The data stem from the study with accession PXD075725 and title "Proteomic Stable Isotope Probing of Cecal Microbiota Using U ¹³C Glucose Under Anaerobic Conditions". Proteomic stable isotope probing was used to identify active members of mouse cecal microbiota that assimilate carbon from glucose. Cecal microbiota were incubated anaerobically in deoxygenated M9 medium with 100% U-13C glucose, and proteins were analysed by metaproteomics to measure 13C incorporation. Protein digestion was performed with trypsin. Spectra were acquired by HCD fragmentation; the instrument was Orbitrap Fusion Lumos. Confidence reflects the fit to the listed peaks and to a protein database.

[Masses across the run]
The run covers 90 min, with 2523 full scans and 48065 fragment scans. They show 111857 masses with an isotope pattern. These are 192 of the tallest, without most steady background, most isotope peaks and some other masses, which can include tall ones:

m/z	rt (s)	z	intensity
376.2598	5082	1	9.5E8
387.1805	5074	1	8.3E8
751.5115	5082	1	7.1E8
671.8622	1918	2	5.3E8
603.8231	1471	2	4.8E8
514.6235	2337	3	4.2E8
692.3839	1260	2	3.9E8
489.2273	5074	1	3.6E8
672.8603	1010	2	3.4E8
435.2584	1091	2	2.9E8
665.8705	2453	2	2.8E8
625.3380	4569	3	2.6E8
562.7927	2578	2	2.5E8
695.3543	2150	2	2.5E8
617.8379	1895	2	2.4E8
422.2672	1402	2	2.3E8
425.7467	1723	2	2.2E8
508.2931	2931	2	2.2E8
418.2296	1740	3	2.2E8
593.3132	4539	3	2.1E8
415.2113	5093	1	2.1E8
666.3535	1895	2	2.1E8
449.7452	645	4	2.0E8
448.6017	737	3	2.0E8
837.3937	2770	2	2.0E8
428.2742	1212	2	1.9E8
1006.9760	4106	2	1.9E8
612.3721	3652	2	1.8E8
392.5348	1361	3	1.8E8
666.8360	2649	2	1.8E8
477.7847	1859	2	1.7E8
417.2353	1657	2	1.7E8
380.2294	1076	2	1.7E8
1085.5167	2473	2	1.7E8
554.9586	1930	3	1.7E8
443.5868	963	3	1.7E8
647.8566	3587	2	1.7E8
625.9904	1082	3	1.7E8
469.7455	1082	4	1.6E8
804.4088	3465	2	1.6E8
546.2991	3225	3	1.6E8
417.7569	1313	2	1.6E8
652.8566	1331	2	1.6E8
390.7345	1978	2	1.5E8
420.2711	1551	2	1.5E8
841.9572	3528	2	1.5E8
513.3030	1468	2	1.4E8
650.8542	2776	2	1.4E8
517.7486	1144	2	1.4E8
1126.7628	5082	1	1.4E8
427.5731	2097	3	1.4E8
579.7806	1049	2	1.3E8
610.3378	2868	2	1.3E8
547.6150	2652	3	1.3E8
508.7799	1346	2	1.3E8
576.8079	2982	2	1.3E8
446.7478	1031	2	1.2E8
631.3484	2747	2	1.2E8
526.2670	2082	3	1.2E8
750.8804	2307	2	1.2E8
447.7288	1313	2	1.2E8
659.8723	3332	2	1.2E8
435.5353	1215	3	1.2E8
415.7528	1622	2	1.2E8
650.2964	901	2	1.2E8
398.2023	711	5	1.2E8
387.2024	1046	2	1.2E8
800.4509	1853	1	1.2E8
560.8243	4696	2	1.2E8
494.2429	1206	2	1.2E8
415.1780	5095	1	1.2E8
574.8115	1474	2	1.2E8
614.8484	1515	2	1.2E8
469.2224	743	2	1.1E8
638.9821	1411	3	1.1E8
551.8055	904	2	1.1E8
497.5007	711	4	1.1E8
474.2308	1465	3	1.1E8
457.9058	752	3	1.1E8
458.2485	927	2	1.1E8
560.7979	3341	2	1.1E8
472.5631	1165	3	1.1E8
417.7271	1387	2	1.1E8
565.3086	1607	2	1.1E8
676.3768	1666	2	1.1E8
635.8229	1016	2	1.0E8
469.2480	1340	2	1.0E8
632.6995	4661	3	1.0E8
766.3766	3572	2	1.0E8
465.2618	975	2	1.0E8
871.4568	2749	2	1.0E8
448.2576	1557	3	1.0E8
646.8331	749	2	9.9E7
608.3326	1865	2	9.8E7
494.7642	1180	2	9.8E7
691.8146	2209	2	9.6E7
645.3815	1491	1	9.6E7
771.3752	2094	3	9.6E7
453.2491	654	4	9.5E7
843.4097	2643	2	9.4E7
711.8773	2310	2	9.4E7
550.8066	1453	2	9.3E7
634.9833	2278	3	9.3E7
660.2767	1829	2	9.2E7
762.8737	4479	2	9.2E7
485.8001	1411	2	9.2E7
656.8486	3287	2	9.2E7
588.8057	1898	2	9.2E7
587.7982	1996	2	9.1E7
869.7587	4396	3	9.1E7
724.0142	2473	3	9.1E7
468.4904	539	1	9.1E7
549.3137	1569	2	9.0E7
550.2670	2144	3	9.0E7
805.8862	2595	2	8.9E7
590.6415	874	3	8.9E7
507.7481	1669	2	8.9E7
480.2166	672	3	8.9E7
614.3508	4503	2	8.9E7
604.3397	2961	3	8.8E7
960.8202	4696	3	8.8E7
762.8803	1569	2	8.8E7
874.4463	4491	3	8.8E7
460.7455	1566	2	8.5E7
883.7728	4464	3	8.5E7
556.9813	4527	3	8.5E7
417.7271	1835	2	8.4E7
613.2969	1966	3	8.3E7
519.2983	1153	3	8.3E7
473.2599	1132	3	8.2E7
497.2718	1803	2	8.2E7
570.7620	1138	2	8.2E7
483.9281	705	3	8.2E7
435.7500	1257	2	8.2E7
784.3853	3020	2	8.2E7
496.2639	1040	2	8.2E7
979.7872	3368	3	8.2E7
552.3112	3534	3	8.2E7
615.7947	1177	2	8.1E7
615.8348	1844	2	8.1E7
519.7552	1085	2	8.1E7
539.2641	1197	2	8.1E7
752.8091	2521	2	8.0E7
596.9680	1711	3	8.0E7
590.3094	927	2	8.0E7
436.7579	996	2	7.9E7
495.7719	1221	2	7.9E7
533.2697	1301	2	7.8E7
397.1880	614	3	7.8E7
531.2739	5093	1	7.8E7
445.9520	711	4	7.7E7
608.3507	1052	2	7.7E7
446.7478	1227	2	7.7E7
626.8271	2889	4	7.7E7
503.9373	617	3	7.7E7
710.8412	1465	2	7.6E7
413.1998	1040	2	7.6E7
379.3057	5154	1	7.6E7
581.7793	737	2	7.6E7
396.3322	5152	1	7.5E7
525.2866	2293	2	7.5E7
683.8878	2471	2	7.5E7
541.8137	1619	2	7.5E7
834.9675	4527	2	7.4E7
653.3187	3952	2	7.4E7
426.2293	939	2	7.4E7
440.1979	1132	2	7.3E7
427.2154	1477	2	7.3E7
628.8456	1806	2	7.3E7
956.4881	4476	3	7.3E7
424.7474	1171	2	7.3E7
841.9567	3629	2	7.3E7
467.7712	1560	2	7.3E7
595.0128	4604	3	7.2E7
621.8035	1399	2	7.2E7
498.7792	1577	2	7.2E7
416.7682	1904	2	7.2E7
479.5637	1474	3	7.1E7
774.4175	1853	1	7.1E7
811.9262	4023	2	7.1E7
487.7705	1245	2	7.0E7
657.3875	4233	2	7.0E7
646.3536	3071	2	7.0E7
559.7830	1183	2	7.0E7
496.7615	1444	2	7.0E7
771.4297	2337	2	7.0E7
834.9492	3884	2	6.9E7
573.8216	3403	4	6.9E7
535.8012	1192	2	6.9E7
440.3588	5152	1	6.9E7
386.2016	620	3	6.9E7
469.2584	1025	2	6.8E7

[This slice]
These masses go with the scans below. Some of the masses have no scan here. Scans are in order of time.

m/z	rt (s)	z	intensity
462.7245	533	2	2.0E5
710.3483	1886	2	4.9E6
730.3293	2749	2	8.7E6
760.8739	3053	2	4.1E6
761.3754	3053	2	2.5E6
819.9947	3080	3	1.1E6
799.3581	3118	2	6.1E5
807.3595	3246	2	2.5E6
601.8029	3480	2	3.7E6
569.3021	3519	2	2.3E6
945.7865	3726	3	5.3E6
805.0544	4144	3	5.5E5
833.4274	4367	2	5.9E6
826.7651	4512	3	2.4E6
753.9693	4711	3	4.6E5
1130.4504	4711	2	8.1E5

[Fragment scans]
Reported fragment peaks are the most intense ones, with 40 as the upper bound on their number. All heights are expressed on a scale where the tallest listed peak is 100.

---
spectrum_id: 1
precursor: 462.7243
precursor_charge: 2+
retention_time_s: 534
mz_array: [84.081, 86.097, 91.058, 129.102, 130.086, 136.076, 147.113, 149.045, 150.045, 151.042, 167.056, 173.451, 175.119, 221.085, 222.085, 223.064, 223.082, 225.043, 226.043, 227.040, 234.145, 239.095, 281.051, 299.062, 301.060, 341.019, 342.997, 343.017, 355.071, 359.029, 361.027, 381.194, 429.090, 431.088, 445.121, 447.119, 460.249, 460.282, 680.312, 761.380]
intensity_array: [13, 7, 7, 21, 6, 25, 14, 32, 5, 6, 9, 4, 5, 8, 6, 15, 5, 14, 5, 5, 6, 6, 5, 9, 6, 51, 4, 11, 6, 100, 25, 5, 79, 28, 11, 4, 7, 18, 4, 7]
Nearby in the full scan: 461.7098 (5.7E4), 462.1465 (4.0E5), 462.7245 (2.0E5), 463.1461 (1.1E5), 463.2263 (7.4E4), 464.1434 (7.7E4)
Candidates:
- YGADKNEK 90%
Ion assignments:
  136.08 Imm-Y
  129.10 y1-H2O
  147.11 y1
  84.08 Imm-K-NH3
  761.38 y7
  130.09 y1-NH3
  381.19 y7++

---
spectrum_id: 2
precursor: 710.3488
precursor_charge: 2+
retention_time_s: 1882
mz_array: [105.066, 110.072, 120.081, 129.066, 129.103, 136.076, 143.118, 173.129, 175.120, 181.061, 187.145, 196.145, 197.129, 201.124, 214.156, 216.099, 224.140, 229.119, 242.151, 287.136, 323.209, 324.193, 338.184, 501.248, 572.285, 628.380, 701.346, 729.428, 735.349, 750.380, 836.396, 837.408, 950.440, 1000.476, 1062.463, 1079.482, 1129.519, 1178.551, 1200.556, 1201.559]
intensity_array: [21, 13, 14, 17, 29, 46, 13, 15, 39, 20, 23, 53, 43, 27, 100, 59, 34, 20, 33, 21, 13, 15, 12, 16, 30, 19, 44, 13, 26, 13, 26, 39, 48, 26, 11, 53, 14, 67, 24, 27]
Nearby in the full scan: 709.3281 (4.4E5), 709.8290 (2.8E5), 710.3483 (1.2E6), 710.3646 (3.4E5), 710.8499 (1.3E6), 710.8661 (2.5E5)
Candidates:
- QIVENTYAYYR 99%
Ion assignments:
  214.16 a2
  1178.55 y9
  216.10 internal NT
  1079.48 y8
  950.44 y7
  136.08 Imm-Y
  701.35 precursor-H2O++
  175.12 y1
  224.14 b2-H2O
  242.15 b2
  572.29 y4
  201.12 internal VE-CO
  735.35 y5
  836.40 y6
  229.12 internal VE
  501.25 y3
  324.19 b3-NH3
  323.21 b3-H2O
  338.18 y2
  1062.46 y8-NH3

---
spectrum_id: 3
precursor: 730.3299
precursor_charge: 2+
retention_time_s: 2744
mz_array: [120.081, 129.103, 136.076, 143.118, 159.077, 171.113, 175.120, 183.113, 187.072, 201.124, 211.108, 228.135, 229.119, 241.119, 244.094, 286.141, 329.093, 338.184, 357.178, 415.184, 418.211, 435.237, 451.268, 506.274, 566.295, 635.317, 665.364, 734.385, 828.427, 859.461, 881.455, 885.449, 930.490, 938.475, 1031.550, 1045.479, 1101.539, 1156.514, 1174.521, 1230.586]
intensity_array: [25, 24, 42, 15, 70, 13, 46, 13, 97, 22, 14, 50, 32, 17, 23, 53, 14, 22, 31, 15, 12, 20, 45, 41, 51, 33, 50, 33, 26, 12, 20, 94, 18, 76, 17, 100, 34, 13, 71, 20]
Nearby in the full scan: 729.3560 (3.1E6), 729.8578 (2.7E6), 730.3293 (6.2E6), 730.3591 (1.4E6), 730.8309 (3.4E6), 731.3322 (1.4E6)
Candidates:
- DAVEC[+57.0215]GYVDLYR 99%
Ion assignments:
  1045.48 y8
  187.07 b2
  885.45 y7
  1174.52 y9
  159.08 a2
  286.14 b3
  566.30 y4
  665.36 y5
  175.12 y1
  451.27 y3
  136.08 Imm-Y
  229.12 internal VE
  828.43 y6
  201.12 internal VE-CO
  338.18 y2
  415.18 b4
  143.12 internal AV-CO
  211.11 internal VE-H2O
  171.11 internal AV
  1156.51 y9-H2O
Likely also present: INEYGFVEAPYR (2+, m/z 729.36): b2 228.14, b3 357.18, y3 435.24, y4 506.27, y5 635.32, y6 734.39, y7 881.46, y8 938.48, y9 1101.54, y10 1230.59

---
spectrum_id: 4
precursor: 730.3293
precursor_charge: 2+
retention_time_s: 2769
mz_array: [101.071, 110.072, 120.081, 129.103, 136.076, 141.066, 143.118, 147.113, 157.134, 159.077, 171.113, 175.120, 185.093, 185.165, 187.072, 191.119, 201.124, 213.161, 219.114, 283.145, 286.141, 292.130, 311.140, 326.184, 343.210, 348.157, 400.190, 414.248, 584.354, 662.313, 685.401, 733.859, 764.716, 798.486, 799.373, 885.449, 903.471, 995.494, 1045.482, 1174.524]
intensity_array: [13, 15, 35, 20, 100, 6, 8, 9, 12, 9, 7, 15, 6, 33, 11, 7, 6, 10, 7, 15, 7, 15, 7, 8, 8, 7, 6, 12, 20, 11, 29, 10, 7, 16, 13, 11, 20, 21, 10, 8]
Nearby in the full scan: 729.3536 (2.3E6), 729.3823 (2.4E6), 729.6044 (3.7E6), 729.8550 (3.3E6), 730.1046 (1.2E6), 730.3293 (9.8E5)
Same precursor as scan 3 and at about the same time. Shared peaks include scan 3's b2, b3, y1, y7, y8 and y9.
Candidates:
- DAVEC[+57.0215]GYVDLYR 90%
Ion assignments:
  136.08 Imm-Y
  175.12 y1
  187.07 b2
  885.45 y7
  1045.48 y8
  159.08 a2
  1174.52 y9
  286.14 b3

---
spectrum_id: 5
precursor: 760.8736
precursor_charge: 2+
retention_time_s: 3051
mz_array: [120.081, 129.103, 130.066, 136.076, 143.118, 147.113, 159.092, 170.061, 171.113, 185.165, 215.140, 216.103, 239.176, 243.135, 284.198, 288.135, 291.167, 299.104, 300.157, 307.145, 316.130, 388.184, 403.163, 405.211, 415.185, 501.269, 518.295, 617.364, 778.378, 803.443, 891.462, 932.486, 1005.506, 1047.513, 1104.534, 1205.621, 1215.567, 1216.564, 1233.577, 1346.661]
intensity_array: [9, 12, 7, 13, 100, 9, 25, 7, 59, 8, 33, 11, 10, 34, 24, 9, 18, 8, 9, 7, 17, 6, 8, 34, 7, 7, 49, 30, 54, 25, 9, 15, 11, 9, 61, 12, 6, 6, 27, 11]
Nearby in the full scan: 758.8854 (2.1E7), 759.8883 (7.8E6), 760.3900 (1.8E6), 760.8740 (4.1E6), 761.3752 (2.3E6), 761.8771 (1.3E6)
Candidates:
- WESLNLPSSSLC[+57.0215]K 99%
Ion assignments:
  778.38 y7
  159.09 Imm-W
  316.13 b2
  1205.62 y11
  129.10 y1-H2O
  1005.51 y9
  891.46 y8
  147.11 y1
  288.14 a2
  403.16 b3
  307.15 y2

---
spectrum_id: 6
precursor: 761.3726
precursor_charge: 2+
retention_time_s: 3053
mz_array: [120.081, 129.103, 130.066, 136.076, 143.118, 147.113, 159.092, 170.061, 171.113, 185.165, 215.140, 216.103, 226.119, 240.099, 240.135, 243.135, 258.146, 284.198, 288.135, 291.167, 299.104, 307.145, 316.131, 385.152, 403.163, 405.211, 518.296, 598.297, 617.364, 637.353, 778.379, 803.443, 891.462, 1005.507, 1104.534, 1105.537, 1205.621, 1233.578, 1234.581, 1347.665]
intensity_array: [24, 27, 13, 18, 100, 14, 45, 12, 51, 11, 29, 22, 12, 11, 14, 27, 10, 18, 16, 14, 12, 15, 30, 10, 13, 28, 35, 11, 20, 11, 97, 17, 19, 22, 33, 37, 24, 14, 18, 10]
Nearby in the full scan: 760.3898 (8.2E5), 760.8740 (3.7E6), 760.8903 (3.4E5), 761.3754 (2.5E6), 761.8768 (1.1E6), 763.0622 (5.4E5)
Candidates:
- WESLNLPSSSLC[+57.0215]K at M+1 99%
Ion assignments:
  778.38 y7
  159.09 Imm-W
  316.13 b2
  129.10 y1-H2O
  1205.62 y11
  1005.51 y9
  891.46 y8
  288.14 a2
  307.15 y2
  147.11 y1
  403.16 b3
  385.15 b3-H2O

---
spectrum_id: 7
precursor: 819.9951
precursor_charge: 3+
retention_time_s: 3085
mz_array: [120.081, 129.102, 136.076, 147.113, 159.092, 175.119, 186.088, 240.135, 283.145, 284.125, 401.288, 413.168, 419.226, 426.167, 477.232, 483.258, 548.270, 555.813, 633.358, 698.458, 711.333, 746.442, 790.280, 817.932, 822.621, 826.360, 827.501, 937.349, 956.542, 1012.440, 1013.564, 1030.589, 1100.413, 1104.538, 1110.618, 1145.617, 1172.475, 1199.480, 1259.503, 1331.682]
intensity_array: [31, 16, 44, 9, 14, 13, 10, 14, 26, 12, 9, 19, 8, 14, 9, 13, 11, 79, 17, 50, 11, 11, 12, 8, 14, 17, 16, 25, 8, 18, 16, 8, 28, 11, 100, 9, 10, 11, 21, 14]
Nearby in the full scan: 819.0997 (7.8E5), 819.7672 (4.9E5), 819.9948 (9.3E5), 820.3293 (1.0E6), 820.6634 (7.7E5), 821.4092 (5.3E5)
Candidates:
- RDDENC[+57.0215]FYVSC[+57.0215]WDYAGSDAK 99%
Ion assignments:
  136.08 Imm-Y
  120.08 Imm-F
  1100.41 b8
  937.35 b7
  1259.50 y11
  1012.44 y9
  826.36 y8
  129.10 y1-H2O
  159.09 Imm-W
  790.28 b6
  1199.48 b9
  711.33 y7
  548.27 y6
  1172.48 y10
  477.23 y5
  147.11 y1

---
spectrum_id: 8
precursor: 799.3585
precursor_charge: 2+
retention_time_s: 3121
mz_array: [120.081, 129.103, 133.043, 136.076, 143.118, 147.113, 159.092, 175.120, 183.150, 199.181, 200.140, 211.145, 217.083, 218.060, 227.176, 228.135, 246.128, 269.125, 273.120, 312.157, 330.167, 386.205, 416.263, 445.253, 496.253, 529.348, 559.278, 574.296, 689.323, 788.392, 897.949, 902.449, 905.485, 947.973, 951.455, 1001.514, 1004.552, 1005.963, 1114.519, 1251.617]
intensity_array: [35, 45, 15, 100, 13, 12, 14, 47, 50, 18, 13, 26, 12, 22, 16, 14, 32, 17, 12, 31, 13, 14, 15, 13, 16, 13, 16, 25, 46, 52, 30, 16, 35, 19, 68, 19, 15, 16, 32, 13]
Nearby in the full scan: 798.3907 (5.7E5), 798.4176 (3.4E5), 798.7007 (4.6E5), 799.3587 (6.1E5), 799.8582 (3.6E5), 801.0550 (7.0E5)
Candidates:
- GC[+57.0215]ESC[+57.0215]VNFDILQR 99%
Ion assignments:
  175.12 y1
  905.49 y7
  120.08 Imm-F
  218.06 b2
  1004.55 y8
  133.04 Imm-C(cam)
  416.26 y3
  529.35 y4
  1251.62 y10

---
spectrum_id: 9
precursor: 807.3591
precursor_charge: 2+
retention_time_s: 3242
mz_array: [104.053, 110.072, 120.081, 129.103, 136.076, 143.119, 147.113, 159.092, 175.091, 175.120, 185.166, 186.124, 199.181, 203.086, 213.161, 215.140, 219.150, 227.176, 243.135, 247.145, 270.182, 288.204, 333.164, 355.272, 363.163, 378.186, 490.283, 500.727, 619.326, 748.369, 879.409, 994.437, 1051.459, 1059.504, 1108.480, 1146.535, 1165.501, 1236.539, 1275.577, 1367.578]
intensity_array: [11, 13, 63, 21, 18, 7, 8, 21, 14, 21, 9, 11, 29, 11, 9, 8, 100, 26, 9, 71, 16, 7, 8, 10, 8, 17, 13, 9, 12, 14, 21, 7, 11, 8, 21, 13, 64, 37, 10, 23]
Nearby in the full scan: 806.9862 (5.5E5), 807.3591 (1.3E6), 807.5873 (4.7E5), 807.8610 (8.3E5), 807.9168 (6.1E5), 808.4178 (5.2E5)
Candidates:
- FVMAGGGDMEEAMIR 99%
Ion assignments:
  219.15 a2
  247.15 b2
  1165.50 y11
  120.08 Imm-F
  1236.54 y12
  1367.58 y13
  879.41 y7
  175.12 y1
  1108.48 y10
  378.19 b3
  175.09 internal MA-CO
  748.37 y6
  490.28 y4
  619.33 y5
  1051.46 y9
  104.05 Imm-M
  203.09 internal MA
  994.44 y8
  288.20 y2

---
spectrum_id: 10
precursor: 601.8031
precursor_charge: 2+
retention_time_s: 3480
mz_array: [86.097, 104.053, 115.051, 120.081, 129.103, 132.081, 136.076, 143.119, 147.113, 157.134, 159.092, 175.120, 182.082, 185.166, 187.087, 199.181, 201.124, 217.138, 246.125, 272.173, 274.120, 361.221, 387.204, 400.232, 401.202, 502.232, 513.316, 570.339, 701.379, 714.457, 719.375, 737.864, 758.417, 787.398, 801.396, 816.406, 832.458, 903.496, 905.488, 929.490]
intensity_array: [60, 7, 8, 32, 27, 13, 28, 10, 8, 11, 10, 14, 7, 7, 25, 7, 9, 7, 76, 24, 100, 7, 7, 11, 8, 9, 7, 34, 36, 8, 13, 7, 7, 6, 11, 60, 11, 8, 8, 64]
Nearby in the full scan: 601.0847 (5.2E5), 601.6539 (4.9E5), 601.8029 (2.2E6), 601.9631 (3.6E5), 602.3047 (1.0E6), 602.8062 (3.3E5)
Candidates:
- SWLDMGLQPR 99%
Ion assignments:
  274.12 b2
  246.13 a2
  929.49 y8
  86.10 Imm-L/I
  816.41 y7
  701.38 y6
  570.34 y5
  272.17 y2
  175.12 y1
  400.23 y3
  159.09 Imm-W
  502.23 b4
  104.05 Imm-M
  513.32 y4
  387.20 b3

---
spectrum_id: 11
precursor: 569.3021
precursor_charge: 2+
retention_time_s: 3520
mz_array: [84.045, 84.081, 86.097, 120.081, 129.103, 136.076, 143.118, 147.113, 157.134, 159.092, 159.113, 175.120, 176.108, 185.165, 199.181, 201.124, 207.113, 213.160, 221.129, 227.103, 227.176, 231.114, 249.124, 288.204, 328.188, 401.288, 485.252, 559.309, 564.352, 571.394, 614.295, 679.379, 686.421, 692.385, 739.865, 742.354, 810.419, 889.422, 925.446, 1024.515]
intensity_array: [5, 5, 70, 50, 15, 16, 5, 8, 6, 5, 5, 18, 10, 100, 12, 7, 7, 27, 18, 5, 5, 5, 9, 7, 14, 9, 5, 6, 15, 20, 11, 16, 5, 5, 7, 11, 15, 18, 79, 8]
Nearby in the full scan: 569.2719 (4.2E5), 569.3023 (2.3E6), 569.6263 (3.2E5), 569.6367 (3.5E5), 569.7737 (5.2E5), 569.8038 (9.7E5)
Candidates:
- LVDMDYILR 99%
Ion assignments:
  185.17 a2
  925.45 y7
  86.10 Imm-L/I
  213.16 b2
  175.12 y1
  136.08 Imm-Y
  679.38 y5
  810.42 y6
  564.35 y4
  328.19 b3
  199.18 internal IL-CO
  401.29 y3
  1024.52 y8
  288.20 y2
  227.18 internal IL

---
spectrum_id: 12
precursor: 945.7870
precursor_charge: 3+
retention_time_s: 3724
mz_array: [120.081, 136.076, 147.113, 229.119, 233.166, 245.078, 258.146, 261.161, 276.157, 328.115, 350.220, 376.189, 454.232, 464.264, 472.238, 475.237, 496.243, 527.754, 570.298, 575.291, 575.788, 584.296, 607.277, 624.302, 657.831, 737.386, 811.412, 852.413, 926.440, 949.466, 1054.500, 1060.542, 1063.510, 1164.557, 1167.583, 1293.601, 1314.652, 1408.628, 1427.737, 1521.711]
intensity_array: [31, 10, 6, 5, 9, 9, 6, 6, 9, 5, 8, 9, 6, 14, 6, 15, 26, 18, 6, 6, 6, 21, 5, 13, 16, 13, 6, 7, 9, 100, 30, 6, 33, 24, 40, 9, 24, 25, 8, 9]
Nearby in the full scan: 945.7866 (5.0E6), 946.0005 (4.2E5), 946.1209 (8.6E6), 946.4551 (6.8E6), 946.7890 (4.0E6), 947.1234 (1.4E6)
Candidates: unknown

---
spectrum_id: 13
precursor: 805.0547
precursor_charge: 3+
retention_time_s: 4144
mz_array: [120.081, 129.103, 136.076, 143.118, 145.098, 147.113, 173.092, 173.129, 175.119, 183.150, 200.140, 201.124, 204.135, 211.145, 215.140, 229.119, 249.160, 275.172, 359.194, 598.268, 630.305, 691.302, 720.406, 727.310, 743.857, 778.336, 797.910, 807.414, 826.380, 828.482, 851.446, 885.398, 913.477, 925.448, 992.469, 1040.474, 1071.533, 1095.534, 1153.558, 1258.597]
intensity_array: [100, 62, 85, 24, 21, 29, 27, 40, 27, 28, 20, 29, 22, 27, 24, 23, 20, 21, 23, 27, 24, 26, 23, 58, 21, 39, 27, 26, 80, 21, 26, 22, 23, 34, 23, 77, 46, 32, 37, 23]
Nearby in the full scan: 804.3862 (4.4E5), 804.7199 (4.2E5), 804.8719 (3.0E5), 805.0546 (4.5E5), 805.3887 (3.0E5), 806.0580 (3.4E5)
Candidates:
- TKEPGAN[+0.9840]GEPLYLDVVEC[+57.0215]YAGK at M+2 90%
Ion assignments:
  136.08 Imm-Y
  826.38 y7
  1040.47 y9
  129.10 y1-H2O
  727.31 y6
  1153.56 y10
  925.45 y8
  1095.53 b11
  201.12 internal LD-CO
  147.11 y1
  183.15 internal PL-CO
  598.27 y5
  211.15 internal PL
  1258.60 b12
  229.12 internal LD
  359.19 b3
  885.40 b9
  204.14 y2
  743.86 b14++
  275.17 y3

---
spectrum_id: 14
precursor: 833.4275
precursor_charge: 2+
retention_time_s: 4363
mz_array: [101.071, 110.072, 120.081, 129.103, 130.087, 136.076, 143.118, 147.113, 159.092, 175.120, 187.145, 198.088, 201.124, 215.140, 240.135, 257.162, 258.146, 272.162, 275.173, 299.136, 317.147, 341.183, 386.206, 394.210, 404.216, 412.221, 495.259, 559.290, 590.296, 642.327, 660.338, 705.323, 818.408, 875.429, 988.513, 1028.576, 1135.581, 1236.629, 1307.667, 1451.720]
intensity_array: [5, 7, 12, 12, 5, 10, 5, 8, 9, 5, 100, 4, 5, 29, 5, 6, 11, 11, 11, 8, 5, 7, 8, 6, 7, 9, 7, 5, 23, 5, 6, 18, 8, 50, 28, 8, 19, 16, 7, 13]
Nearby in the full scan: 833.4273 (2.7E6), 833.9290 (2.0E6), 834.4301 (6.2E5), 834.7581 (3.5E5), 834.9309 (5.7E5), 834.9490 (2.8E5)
Candidates:
- TLGSATFLGLDWEQK 99%
Ion assignments:
  187.15 a2
  875.43 y7
  215.14 b2
  988.51 y8
  590.30 y4
  1135.58 y9
  705.32 y5
  1236.63 y10
  1451.72 y13
  120.08 Imm-F
  129.10 y1-H2O
  272.16 b3
  275.17 y2
  258.15 y2-NH3
  412.22 b5-H2O
  159.09 Imm-W
  147.11 y1
  386.21 y3-H2O
  818.41 y6
  1307.67 y11
  404.22 y3
  341.18 b4-H2O
  660.34 b7-H2O
  257.16 y2-H2O
  559.29 y9-H2O++
  101.07 Imm-Q
  317.15 internal GSAT
  130.09 y1-NH3

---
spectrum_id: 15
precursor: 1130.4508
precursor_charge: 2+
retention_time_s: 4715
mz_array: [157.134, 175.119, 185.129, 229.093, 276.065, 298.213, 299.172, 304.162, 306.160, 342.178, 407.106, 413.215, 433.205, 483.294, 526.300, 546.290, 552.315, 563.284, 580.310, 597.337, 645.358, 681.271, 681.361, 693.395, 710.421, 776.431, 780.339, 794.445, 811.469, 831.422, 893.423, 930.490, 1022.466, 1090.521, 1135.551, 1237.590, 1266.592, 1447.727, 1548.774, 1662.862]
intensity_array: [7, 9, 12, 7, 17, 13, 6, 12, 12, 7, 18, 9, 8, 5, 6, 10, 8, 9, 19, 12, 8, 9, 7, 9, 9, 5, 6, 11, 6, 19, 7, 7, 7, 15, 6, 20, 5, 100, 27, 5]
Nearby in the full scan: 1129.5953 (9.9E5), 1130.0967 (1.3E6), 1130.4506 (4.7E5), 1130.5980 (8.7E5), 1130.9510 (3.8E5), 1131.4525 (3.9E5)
Candidates:
- C[+57.0215]DMVDDEEMLELVEMDMR 99%
Ion assignments:
  407.11 b3
  276.07 b2
  306.16 y2
  175.12 y1
  681.27 y5
  1022.47 y8
  893.42 y7
  1135.55 y9
  780.34 y6
  1266.59 y10
Likely also present: LALANNLTPIFC[+57.0215]VGEVLEER (2+, m/z 1129.60): b2 185.13, b3 298.21, y2 304.16, y3 433.21, b5 483.29, y4 546.29, b6 597.34, y5 645.36, b7 710.42, b8 811.47, y7 831.42, y8 930.49, y9 1090.52, y10 1237.59, y12 1447.73, y13 1548.77

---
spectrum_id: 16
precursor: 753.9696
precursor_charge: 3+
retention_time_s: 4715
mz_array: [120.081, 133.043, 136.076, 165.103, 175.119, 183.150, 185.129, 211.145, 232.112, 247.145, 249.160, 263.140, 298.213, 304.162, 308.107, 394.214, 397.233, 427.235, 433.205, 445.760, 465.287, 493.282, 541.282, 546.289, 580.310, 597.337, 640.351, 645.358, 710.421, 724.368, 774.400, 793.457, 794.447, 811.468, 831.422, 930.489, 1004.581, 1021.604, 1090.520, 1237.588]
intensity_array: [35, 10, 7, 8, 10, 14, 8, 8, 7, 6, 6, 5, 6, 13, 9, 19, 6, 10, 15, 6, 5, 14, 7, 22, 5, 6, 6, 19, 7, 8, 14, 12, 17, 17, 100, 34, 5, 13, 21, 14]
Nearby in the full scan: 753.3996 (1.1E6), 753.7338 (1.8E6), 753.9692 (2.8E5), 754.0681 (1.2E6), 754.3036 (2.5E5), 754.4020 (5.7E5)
Candidates:
- C[+57.0215]DMVDDEEMLELVEMDMR 60%
Ion assignments:
  133.04 a1
  175.12 y1
Likely also present: LALANNLTPIFC[+57.0215]VGEVLEER (3+, m/z 753.40): b2 185.13, b3 298.21, y2 304.16, y3 433.21, y4 546.29, b6 597.34, y5 645.36, b7 710.42, y6 774.40, b8 811.47, y7 831.42, y8 930.49, b10 1021.60, y9 1090.52, y10 1237.59

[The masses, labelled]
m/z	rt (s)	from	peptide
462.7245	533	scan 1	YGADKNEK
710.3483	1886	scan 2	QIVENTYAYYR
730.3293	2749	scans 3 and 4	DAVEC[+57.0215]GYVDLYR
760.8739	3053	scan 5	WESLNLPSSSLC[+57.0215]K
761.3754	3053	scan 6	WESLNLPSSSLC[+57.0215]K at M+1
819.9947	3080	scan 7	RDDENC[+57.0215]FYVSC[+57.0215]WDYAGSDAK
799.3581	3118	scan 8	GC[+57.0215]ESC[+57.0215]VNFDILQR
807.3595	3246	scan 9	FVMAGGGDMEEAMIR
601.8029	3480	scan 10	SWLDMGLQPR
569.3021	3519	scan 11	LVDMDYILR
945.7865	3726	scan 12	unknown
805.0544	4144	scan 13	TKEPGAN[+0.9840]GEPLYLDVVEC[+57.0215]YAGK at M+2
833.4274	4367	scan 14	TLGSATFLGLDWEQK
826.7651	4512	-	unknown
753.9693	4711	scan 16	C[+57.0215]DMVDDEEMLELVEMDMR (uncertain)
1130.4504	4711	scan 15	C[+57.0215]DMVDDEEMLELVEMDMR